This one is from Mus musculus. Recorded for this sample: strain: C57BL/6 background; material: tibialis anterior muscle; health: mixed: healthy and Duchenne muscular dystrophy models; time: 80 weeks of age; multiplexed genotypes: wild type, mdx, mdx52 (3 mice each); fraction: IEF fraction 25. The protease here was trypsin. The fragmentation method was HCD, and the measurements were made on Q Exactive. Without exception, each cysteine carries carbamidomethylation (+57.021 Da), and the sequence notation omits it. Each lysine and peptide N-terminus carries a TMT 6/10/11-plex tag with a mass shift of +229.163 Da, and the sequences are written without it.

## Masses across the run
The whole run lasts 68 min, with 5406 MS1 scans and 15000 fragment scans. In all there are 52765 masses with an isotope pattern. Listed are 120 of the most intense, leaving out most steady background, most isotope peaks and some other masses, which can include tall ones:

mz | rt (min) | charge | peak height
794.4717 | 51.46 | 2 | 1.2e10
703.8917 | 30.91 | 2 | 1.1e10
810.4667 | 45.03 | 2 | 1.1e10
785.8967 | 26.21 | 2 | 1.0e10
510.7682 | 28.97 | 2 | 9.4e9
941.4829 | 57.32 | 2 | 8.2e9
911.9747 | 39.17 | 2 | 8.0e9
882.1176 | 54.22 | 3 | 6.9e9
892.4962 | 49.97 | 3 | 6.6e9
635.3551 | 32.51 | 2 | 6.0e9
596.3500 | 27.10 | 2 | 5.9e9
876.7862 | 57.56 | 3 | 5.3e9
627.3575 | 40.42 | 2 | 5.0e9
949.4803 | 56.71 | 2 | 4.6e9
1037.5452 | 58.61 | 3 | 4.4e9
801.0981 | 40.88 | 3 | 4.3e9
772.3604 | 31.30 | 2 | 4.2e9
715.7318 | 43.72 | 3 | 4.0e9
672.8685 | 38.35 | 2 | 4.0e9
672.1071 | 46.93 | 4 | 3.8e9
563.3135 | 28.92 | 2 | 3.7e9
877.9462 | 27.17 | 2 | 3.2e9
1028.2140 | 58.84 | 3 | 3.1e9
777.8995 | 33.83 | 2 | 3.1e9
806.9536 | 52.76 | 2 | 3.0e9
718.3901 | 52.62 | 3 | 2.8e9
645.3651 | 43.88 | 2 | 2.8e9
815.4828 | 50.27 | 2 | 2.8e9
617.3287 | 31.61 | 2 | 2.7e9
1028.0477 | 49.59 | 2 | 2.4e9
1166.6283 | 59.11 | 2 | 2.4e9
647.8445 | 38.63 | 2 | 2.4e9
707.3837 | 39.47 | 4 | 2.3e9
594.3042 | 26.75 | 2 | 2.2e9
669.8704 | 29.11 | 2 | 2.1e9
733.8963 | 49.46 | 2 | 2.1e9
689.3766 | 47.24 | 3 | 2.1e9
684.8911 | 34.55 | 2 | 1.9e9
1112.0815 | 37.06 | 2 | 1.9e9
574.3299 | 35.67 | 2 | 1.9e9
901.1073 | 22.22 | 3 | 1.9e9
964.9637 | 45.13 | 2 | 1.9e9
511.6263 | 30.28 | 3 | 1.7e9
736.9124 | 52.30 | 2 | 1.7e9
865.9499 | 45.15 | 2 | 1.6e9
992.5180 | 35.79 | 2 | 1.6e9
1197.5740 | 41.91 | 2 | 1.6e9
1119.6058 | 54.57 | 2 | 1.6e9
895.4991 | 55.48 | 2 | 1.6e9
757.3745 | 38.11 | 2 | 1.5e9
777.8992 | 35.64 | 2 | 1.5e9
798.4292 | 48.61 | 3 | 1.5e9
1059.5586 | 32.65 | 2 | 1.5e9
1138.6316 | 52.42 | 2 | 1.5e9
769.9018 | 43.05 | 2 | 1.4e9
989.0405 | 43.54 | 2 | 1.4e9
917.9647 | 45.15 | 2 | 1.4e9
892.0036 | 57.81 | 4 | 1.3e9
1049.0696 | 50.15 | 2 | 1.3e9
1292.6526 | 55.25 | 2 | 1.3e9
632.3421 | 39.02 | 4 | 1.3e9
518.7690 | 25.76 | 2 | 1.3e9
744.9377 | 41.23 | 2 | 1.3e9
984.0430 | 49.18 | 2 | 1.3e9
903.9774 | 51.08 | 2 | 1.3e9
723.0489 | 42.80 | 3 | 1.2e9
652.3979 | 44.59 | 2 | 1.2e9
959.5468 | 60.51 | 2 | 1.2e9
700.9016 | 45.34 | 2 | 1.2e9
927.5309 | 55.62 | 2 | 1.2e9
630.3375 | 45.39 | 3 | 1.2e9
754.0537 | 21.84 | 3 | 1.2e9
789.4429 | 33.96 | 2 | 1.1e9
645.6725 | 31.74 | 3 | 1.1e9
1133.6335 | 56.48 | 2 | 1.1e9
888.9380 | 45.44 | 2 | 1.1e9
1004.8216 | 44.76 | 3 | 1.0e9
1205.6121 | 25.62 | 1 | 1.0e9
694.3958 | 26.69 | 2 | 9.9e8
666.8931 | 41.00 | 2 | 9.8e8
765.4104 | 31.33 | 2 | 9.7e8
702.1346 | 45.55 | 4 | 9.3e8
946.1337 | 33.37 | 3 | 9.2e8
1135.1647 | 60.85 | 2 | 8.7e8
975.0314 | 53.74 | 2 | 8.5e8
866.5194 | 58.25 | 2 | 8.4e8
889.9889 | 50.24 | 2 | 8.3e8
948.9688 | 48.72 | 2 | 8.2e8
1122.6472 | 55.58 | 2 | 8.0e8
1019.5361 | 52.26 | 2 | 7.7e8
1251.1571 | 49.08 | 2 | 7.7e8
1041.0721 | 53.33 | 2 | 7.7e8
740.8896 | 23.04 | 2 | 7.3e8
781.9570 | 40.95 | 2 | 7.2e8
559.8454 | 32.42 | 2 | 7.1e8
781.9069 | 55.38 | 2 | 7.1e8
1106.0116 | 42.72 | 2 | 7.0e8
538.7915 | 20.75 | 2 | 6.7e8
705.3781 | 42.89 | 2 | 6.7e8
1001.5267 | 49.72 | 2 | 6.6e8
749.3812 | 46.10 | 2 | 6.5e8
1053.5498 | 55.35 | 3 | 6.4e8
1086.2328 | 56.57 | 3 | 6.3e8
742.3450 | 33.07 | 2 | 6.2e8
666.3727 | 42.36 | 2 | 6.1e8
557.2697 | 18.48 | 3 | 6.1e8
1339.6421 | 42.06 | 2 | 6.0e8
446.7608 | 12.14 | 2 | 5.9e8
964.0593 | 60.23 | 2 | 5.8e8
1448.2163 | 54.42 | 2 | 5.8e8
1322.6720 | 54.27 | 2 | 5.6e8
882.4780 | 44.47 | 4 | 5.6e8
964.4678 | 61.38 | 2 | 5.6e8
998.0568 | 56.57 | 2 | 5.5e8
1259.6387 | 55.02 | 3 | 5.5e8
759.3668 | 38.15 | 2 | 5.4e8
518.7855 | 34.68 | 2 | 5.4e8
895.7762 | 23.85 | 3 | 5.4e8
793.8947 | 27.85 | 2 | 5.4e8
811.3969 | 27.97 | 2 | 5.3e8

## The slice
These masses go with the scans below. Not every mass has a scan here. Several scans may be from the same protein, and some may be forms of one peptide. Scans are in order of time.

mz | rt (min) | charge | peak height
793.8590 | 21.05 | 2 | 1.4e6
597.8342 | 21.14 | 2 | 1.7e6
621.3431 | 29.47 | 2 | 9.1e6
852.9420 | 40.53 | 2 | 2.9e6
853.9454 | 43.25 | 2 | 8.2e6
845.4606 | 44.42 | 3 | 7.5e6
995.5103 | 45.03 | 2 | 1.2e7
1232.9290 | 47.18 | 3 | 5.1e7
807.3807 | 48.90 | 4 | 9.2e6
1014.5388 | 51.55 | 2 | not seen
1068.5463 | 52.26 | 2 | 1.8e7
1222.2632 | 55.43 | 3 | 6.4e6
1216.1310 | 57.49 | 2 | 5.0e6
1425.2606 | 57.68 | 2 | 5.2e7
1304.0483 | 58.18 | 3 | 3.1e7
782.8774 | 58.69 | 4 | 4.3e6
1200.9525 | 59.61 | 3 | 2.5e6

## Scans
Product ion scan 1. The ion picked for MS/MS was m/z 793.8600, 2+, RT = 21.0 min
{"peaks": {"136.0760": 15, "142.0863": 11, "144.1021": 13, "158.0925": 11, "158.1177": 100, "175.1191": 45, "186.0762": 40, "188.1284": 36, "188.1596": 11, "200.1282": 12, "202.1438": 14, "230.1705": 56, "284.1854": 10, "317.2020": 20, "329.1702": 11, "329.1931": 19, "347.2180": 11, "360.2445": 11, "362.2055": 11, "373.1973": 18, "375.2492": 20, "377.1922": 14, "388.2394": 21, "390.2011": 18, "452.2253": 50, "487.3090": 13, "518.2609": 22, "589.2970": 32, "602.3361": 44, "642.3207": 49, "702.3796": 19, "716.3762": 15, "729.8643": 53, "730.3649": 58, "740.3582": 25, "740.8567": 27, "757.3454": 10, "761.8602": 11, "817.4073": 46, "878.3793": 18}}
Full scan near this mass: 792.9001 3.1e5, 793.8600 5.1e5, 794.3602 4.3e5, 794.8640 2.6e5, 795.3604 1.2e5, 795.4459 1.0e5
Annotation: [(158.0925, "y1-NH3"), (175.1191, "y1"), (230.1705, "whole tag"), (329.1931, "y3-CH4SO"), (362.2055, "a1"), (390.2011, "b1"), (518.2609, "b2"), (589.2970, "b3"), (702.3796, "b4"), (761.8602, "precursor-CH4SO++"), (817.4073, "b5")]
Best hit: CQALDM[Oxidation]TEM[Oxidation]AR
Estimated confidence: 0.98

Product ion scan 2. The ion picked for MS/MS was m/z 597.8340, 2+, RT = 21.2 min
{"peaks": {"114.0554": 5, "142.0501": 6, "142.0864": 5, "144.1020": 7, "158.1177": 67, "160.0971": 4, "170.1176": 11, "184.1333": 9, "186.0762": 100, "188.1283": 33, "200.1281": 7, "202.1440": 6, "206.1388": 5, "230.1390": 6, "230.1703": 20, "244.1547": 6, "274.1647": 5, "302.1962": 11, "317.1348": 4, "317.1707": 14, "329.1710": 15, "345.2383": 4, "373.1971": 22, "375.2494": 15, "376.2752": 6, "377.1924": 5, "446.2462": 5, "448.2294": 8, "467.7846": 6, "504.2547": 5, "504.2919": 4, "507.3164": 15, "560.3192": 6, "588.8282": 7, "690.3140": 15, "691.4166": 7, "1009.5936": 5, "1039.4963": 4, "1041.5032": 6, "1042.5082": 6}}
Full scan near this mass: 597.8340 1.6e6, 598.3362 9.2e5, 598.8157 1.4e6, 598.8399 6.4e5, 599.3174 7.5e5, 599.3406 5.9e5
Annotation: -
Best hit: not identified

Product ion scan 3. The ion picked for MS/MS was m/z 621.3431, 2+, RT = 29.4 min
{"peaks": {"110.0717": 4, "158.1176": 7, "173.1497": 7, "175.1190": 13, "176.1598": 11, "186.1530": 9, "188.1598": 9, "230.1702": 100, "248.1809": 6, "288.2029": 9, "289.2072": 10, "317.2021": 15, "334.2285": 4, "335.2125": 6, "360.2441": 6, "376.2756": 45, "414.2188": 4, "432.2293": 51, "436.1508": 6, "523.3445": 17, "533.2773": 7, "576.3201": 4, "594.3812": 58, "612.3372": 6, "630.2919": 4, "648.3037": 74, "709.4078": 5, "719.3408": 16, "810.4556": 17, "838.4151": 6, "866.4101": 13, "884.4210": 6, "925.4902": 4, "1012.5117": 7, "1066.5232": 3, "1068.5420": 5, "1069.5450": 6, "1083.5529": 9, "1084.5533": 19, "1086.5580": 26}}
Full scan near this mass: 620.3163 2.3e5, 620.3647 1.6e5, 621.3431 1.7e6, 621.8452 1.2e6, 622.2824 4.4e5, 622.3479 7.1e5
Annotation: [(230.1702, "whole tag"), (289.2072, "a1"), (317.2021, "b1"), (376.2756, "y1"), (414.2188, "b2-H2O"), (432.2293, "b2"), (523.3445, "y2"), (533.2773, "b3"), (594.3812, "y3"), (612.3372, "precursor-H2O++"), (630.2919, "b4-H2O"), (648.3037, "b4"), (709.4078, "y4"), (719.3408, "b5"), (810.4556, "y5"), (838.4151, "a6"), (866.4101, "b6"), (925.4902, "y6")]
Best hit: SDTDAFK
Estimated confidence: 0.99

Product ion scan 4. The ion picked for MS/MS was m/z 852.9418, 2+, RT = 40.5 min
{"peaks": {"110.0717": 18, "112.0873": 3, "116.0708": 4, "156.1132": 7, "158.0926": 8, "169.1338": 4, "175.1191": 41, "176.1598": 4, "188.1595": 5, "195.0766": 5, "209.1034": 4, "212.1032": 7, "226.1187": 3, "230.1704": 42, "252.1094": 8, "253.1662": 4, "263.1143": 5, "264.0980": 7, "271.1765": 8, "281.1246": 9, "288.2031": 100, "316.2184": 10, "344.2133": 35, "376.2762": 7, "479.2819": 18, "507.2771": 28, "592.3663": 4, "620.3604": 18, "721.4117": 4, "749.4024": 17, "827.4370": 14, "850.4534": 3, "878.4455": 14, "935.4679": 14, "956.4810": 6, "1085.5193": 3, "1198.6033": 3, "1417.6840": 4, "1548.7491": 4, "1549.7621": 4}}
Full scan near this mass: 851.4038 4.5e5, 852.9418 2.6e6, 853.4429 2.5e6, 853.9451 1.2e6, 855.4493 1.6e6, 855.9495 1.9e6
Annotation: [(112.0873, "imm(R-NH3)"), (158.0926, "y1-NH3"), (175.1191, "y1"), (230.1704, "whole tag"), (271.1765, "y2-NH3"), (288.2031, "y2"), (316.2184, "a1"), (344.2133, "b1"), (479.2819, "a2"), (507.2771, "b2"), (592.3663, "a3"), (620.3604, "b3"), (721.4117, "a4"), (749.4024, "b4"), (827.4370, "y8"), (850.4534, "a5"), (878.4455, "b5"), (935.4679, "b6"), (956.4810, "y9"), (1085.5193, "y10"), (1198.6033, "y11"), (1417.6840, "b11")]
Best hit: NYLEEGPVGNDIR
Estimated confidence: 0.99

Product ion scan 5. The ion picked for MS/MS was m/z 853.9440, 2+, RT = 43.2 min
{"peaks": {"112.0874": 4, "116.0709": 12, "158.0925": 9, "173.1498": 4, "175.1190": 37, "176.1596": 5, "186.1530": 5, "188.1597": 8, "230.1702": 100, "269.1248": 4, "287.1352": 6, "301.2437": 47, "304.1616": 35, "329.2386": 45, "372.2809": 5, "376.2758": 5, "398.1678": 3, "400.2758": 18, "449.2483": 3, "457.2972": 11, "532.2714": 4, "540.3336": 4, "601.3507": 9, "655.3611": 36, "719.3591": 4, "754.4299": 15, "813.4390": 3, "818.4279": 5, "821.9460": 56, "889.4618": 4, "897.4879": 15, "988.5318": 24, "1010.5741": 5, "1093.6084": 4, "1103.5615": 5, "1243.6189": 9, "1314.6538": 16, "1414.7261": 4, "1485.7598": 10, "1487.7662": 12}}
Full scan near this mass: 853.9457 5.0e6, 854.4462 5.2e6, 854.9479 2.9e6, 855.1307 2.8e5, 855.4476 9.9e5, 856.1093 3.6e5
Annotation: [(112.0874, "imm(R-NH3)"), (158.0925, "y1-NH3"), (175.1190, "y1"), (230.1702, "whole tag"), (287.1352, "y2-NH3"), (301.2437, "a1"), (304.1616, "y2"), (329.2386, "b1"), (372.2809, "a2"), (400.2758, "b2"), (457.2972, "b3"), (532.2714, "y4"), (540.3336, "b4-CH4SO"), (655.3611, "b5-CH4SO"), (719.3591, "b5"), (754.4299, "b6-CH4SO"), (818.4279, "b6"), (821.9460, "precursor-CH4SO++"), (889.4618, "y7"), (897.4879, "b7-CH4SO"), (988.5318, "y8"), (1010.5741, "b8-CH4SO"), (1103.5615, "y9"), (1243.6189, "y11-CH4SO"), (1314.6538, "y12-CH4SO")]
Best hit: VAGM[Oxidation]DVE[Methyl]LTVEER
Estimated confidence: 0.80
Other contenders: VAGM[Oxidation]DVELTVE[Methyl]ER, probability 0.05

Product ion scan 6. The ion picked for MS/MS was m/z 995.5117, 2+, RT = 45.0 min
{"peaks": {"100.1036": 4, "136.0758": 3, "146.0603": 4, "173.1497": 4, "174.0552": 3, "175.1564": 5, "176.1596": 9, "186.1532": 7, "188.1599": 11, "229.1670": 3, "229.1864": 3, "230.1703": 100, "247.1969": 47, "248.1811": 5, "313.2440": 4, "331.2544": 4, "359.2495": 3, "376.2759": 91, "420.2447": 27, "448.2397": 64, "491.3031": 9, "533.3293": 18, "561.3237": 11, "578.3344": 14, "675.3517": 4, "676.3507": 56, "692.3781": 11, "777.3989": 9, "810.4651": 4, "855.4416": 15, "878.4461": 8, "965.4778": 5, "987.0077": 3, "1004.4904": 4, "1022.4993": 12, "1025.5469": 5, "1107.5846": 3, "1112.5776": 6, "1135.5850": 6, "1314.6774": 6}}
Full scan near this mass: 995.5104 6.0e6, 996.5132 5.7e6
Annotation: [(136.0758, "imm(Y)"), (230.1703, "whole tag"), (359.2495, "y1-NH3"), (376.2759, "y1"), (420.2447, "a1"), (448.2397, "b1"), (491.3031, "y2"), (533.3293, "a2"), (561.3237, "b2"), (578.3344, "y3"), (675.3517, "y4-NH3"), (676.3507, "b3"), (692.3781, "y4"), (777.3989, "b4"), (855.4416, "y5"), (878.4461, "b5"), (965.4778, "b6"), (987.0077, "precursor-NH3++"), (1004.4904, "b7-H2O"), (1022.4993, "b7"), (1025.5469, "y7"), (1107.5846, "a8"), (1112.5776, "y8"), (1135.5850, "b8"), (1314.6774, "y10")]
Best hit: W[Dioxidation]IDTTSGIYNSDK
Estimated confidence: 0.90

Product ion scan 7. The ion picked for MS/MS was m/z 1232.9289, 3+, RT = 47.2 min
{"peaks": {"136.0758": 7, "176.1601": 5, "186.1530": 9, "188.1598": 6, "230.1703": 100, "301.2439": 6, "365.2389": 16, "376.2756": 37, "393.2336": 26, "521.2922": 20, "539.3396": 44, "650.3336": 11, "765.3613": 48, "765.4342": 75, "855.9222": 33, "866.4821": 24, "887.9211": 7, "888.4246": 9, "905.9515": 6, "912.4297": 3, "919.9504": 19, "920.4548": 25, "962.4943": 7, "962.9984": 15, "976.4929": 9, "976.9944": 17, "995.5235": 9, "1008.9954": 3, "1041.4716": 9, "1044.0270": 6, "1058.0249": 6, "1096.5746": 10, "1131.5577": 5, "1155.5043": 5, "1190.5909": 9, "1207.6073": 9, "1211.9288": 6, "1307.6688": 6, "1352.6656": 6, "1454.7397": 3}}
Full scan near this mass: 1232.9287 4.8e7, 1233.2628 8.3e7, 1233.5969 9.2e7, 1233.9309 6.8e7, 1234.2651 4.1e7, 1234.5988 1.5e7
Annotation: [(136.0758, "imm(Y)"), (230.1703, "whole tag"), (365.2389, "a1"), (376.2756, "y1"), (393.2336, "b1"), (521.2922, "b2"), (539.3396, "y2"), (650.3336, "b3"), (765.3613, "b4"), (765.4342, "y4"), (866.4821, "y5"), (887.9211, "b10++"), (888.4246, "b10++ M+1"), (912.4297, "b5"), (995.5235, "y6"), (1041.4716, "b6"), (1096.5746, "y7"), (1207.6073, "y8-NH3"), (1307.6688, "y9-CH4SO"), (1454.7397, "y10-CH4SO")]
Best hit: YQEDFENM[Oxidation]KDQIYFM[Oxidation]QTETPEYK
Estimated confidence: 0.99

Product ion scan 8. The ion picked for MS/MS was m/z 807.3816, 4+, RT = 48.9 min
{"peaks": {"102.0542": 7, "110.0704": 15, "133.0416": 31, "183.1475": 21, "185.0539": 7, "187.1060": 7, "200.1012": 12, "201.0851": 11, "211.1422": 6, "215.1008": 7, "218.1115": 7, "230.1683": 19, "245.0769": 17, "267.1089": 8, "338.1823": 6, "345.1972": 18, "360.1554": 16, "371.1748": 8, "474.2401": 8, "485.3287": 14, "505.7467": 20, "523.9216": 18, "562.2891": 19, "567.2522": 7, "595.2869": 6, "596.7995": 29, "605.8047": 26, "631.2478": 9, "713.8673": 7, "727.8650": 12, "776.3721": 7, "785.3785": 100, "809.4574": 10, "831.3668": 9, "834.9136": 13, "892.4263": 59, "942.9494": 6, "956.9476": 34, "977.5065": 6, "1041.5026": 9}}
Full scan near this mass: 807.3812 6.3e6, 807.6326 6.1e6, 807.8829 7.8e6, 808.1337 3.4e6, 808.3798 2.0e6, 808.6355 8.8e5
Annotation: [(102.0542, "imm(E)"), (110.0704, "imm(H)"), (133.0416, "imm(C(cam))"), (183.1475, "internal PI-CO"), (187.1060, "internal DV-CO"), (200.1012, "y2-H2O"), (201.0851, "y2-NH3"), (211.1422, "internal PI"), (215.1008, "internal DV"), (218.1115, "y2"), (230.1683, "whole tag"), (245.0769, "internal DE"), (267.1089, "internal HE"), (338.1823, "internal SLH"), (345.1972, "b1"), (360.1554, "internal PFD"), (371.1748, "internal ICP"), (474.2401, "b2"), (505.7467, "b7++"), (523.9216, "b12+++"), (562.2891, "b8++"), (567.2522, "y5-CH4SO"), (595.2869, "b14+++"), (596.7995, "b9-H2O++"), (605.8047, "b9++"), (631.2478, "y5"), (727.8650, "b11++"), (776.3721, "b12-H2O++"), (785.3785, "b12++"), (831.3668, "y7"), (834.9136, "b13++"), (892.4263, "b14++"), (956.9476, "b15++"), (977.5065, "y9-CH4SO"), (1041.5026, "y9")]
Best hit: DEGGRHEISPFDVDEICPISLHEM[Oxidation]QA
Estimated confidence: 0.80
Other contenders: DEGGRHEISPFDVDEICPISLH[Oxidation]EMQA, probability 0.15

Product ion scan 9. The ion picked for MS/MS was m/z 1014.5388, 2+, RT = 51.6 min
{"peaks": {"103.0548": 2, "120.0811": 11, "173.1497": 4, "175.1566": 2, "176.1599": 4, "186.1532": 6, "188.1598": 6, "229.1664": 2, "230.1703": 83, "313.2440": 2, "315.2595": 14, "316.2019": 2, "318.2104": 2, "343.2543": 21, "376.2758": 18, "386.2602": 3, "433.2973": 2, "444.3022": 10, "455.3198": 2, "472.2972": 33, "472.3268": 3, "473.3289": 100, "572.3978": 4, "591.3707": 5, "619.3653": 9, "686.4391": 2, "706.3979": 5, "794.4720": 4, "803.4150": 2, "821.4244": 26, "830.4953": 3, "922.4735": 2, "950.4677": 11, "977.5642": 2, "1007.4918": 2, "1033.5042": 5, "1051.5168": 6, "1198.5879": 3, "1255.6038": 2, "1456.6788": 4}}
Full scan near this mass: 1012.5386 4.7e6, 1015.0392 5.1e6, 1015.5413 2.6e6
Annotation: [(120.0811, "imm(F)"), (230.1703, "whole tag"), (315.2595, "a1"), (343.2543, "b1"), (376.2758, "y1"), (444.3022, "a2"), (455.3198, "y2-H2O"), (472.2972, "b2"), (473.3289, "y2"), (572.3978, "y3"), (591.3707, "a3"), (619.3653, "b3"), (686.4391, "y4"), (706.3979, "b4"), (803.4150, "b5-H2O"), (821.4244, "b5"), (830.4953, "y6"), (922.4735, "a6"), (950.4677, "b6"), (977.5642, "y7"), (1033.5042, "b7-H2O"), (1051.5168, "b7"), (1198.5879, "b8"), (1255.6038, "b9"), (1456.6788, "b11")]
Best hit: LEFSDETFGSNVPK
Estimated confidence: 0.99

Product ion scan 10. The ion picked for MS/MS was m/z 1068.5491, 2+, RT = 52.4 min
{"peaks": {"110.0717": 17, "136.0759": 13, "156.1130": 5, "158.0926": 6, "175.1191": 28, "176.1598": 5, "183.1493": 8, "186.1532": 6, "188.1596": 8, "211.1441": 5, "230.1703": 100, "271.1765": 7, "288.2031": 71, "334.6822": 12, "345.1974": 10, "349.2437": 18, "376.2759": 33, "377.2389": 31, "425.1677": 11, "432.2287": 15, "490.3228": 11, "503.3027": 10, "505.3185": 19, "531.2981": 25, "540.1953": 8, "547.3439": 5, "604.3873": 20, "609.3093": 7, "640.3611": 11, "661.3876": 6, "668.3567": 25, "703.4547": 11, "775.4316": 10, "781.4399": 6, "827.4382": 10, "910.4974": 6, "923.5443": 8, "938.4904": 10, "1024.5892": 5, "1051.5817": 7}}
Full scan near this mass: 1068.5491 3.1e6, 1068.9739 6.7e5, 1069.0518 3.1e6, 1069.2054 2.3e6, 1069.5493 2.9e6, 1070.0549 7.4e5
Compared with scan 4, this peptide measures about 431.21 Da heavier. Recurring here: that scan's y1, y2 and y8. Shifted by that mass: that scan's b1 to 775.4316 (b5 here), b2 to 938.4904 (b6 here), b3 to 1051.5817 (b7 here).
Annotation: [(136.0759, "imm(Y)"), (158.0926, "y1-NH3"), (175.1191, "y1"), (230.1703, "whole tag"), (271.1765, "y2-NH3"), (288.2031, "y2"), (349.2437, "a1"), (377.2389, "b1"), (490.3228, "b2"), (547.3439, "b3"), (661.3876, "b4"), (775.4316, "b5"), (827.4382, "y8"), (910.4974, "a6"), (938.4904, "b6"), (1051.5817, "b7")]
Best hit: FLGNNYLEEGPVGNDIR
Estimated confidence: 0.99

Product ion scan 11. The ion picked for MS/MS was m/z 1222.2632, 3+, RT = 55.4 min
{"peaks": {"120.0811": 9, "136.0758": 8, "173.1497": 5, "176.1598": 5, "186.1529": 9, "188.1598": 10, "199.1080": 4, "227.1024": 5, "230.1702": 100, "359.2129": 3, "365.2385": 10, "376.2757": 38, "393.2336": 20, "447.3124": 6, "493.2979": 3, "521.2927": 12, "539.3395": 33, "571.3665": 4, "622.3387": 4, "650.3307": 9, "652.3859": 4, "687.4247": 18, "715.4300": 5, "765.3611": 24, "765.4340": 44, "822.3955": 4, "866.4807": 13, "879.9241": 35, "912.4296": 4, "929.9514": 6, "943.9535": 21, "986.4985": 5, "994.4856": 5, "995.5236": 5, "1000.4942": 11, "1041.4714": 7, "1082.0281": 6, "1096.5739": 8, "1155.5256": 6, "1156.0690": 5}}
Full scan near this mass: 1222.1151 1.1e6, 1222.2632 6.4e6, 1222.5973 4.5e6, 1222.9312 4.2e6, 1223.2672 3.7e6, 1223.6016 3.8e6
Relative to scan 7, this peptide measures about 32.00 Da lighter. Recurring here: that scan's b5, b6, y1, y2, y4, y5, y6 and y7.
Annotation: [(120.0811, "imm(F)"), (136.0758, "imm(Y)"), (199.1080, "internal TP"), (227.1024, "internal PE"), (230.1702, "whole tag"), (365.2385, "a1"), (376.2757, "y1"), (393.2336, "b1"), (493.2979, "a2"), (521.2927, "b2"), (539.3395, "y2"), (622.3387, "a3"), (650.3307, "b3"), (765.3611, "b4"), (765.4340, "y4"), (866.4807, "y5"), (879.9241, "b10++"), (912.4296, "b5"), (943.9535, "b11++"), (995.5236, "y6"), (1000.4942, "b12++"), (1041.4714, "b6"), (1082.0281, "b13++"), (1096.5739, "y7"), (1155.5256, "b7")]
Best hit: YQEDFENMKDQIYFMQTETPEYK
Estimated confidence: 0.99

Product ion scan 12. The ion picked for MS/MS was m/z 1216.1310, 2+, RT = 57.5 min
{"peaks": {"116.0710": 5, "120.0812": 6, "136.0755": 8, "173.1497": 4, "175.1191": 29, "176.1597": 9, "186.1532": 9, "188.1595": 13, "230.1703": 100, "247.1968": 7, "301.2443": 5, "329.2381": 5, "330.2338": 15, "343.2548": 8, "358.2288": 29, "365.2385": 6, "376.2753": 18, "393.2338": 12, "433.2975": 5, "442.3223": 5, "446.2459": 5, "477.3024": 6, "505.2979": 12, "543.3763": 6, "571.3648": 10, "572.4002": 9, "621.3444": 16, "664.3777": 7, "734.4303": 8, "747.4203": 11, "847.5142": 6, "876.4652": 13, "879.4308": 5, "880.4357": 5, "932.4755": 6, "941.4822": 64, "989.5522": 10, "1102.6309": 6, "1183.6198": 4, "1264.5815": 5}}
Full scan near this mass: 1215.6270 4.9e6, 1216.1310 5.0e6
Annotation: [(136.0755, "imm(Y)"), (175.1191, "y1"), (230.1703, "whole tag"), (365.2385, "a1"), (393.2338, "b1"), (621.3444, "b3"), (879.4308, "b5"), (880.4357, "b5 M+1")]
Best hit: YLDEELM[Oxidation]VLNSNSISLTSR as its M+2 isotope
Estimated confidence: 0.60

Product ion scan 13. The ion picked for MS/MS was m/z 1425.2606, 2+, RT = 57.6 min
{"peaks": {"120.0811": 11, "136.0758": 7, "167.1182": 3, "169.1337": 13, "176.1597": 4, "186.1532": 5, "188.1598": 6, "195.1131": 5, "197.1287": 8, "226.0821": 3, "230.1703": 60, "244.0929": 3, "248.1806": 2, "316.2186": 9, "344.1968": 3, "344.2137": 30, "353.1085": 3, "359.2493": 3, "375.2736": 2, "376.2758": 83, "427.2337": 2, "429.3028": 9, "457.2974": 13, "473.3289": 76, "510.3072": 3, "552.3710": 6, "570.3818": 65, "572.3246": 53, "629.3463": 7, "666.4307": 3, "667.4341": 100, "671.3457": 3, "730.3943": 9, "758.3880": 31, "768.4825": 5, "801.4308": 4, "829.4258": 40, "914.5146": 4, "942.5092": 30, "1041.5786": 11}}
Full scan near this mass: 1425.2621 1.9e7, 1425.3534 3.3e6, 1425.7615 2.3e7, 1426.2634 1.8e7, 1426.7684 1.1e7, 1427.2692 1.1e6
Annotation: [(120.0811, "imm(F)"), (136.0758, "imm(Y)"), (167.1182, "internal PP-CO"), (169.1337, "internal PV-CO"), (195.1131, "internal PP"), (197.1287, "internal PV"), (226.0821, "internal NE-H2O"), (230.1703, "whole tag"), (244.0929, "internal NE"), (316.2186, "a1"), (344.1968, "internal PVF"), (344.2137, "b1"), (359.2493, "y1-NH3"), (376.2758, "y1"), (429.3028, "a2"), (457.2974, "b2"), (473.3289, "y2"), (552.3710, "y3-H2O"), (570.3818, "y3"), (572.3246, "b3"), (629.3463, "b4"), (667.4341, "y4"), (730.3943, "a5"), (758.3880, "b5"), (768.4825, "y5"), (801.4308, "a6"), (829.4258, "b6"), (914.5146, "a7"), (942.5092, "b7"), (1041.5786, "b8")]
Best hit: NIDGEALVGNESFYPVFTPPPK
Estimated confidence: 0.99

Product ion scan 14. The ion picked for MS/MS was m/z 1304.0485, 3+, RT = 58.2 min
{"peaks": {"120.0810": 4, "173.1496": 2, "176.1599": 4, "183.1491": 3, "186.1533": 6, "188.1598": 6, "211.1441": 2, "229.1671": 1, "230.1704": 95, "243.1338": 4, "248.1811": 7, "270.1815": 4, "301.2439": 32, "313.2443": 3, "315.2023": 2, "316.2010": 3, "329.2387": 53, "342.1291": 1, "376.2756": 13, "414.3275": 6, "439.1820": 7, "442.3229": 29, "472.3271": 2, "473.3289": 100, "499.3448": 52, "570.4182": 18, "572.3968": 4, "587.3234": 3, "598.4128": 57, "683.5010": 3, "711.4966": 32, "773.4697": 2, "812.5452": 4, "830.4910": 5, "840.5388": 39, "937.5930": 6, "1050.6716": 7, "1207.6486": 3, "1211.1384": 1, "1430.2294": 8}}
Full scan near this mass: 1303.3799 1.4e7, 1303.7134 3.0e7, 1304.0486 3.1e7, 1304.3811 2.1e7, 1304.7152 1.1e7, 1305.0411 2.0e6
Annotation: [(120.0810, "imm(F)"), (183.1491, "internal PL-CO"), (211.1441, "internal PL"), (230.1704, "whole tag"), (243.1338, "internal LE"), (270.1815, "internal IGV"), (301.2439, "a1"), (329.2387, "b1"), (342.1291, "internal PED"), (376.2756, "y1"), (414.3275, "a2"), (439.1820, "internal PPED"), (442.3229, "b2"), (473.3289, "y2"), (499.3448, "b3"), (570.4182, "a4"), (572.3968, "y3"), (598.4128, "b4"), (683.5010, "a5"), (711.4966, "b5"), (773.4697, "y5"), (812.5452, "a6"), (830.4910, "y6"), (840.5388, "b6"), (937.5930, "b7"), (1050.6716, "b8"), (1207.6486, "y9")]
Best hit: VIGVLEPLPPEDYTKLEFSDETFGSNVPK as its M+2 isotope
Estimated confidence: 0.99

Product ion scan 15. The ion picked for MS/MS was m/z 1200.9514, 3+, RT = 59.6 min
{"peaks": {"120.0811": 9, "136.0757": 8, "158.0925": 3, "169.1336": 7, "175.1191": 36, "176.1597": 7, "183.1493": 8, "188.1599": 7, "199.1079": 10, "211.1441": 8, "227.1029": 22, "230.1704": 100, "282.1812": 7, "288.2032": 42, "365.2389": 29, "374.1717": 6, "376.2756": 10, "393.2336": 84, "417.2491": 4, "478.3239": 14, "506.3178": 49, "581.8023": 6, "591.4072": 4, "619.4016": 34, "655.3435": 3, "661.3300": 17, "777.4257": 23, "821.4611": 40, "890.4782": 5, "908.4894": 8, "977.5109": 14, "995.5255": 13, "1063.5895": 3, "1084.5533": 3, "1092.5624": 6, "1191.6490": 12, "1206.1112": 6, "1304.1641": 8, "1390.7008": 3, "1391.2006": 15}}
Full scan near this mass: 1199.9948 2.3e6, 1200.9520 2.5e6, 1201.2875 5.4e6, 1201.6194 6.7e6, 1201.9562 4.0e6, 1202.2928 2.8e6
Annotation: [(120.0811, "imm(F)"), (136.0757, "imm(Y)"), (158.0925, "y1-NH3"), (175.1191, "y1"), (183.1493, "internal PL-CO"), (199.1079, "internal PE-CO"), (211.1441, "internal PL"), (227.1029, "internal PE"), (230.1704, "whole tag"), (282.1812, "internal PLA"), (288.2032, "y2"), (365.2389, "a1"), (374.1717, "internal PEF"), (393.2336, "b1"), (417.2491, "y3"), (478.3239, "a2"), (506.3178, "b2"), (581.8023, "y9++"), (591.4072, "a3"), (619.4016, "b3"), (655.3435, "internal PEFPLA"), (661.3300, "y5-NH3"), (777.4257, "y6"), (821.4611, "b5"), (890.4782, "b6-H2O"), (908.4894, "b6"), (977.5109, "b7-H2O"), (995.5255, "b7"), (1191.6490, "b9"), (1390.7008, "y24++")]
Best hit: YILSDSSPVPEFPLAYLTSENRDVW[Trp->Kynurenin]AELR
Estimated confidence: 0.40

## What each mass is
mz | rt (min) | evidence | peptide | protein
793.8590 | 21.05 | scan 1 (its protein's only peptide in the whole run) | CQALDM[Oxidation]TEM[Oxidation]AR | Kng1 (rests on one peptide)
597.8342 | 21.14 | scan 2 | unknown | -
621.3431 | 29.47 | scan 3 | SDTDAFK | Cpt2
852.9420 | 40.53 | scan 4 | NYLEEGPVGNDIR | Ampd1
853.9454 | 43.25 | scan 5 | VAGM[Oxidation]DVE[Methyl]LTVEER (site uncertain) | Ywhae
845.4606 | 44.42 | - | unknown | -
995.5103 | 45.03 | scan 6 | W[Dioxidation]IDTTSGIYNSDK | Lmo7
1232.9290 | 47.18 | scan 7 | YQEDFENM[Oxidation]KDQIYFM[Oxidation]QTETPEYK | Neb
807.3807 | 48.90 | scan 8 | DEGGRHEISPFDVDEICPISLHEM[Oxidation]QA (site uncertain) | Ampd1
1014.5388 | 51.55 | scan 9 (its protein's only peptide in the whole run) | LEFSDETFGSNVPK | Gfm1 (rests on one peptide)
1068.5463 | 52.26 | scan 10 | FLGNNYLEEGPVGNDIR | Ampd1
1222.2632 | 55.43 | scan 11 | YQEDFENMKDQIYFMQTETPEYK | Neb
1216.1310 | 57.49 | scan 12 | YLDEELM[Oxidation]VLNSNSISLTSR as its M+2 isotope (uncertain) | Lmo7, if the peptide is right
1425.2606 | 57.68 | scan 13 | NIDGEALVGNESFYPVFTPPPK | Ampd1
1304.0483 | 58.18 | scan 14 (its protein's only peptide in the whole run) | VIGVLEPLPPEDYTKLEFSDETFGSNVPK as its M+2 isotope | Gfm1 (rests on one peptide)
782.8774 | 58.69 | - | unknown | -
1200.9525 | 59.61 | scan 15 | YILSDSSPVPEFPLAYLTSENRDVW[Trp->Kynurenin]AELR (only a guess) | Cpt2, if the peptide is right

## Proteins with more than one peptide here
- Scans 4, 8, 10 and 13: 4 peptides of AMP deaminase 1 (Ampd1, Q3V1D3). These scans cover residues 31-56, 166-187 and 698-714 of its 745 residues.
- Scans 9 and 14: 2 peptides of Elongation factor G, mitochondrial (Gfm1, Q8K0D5). These scans cover residues 552-580 of its 751 residues.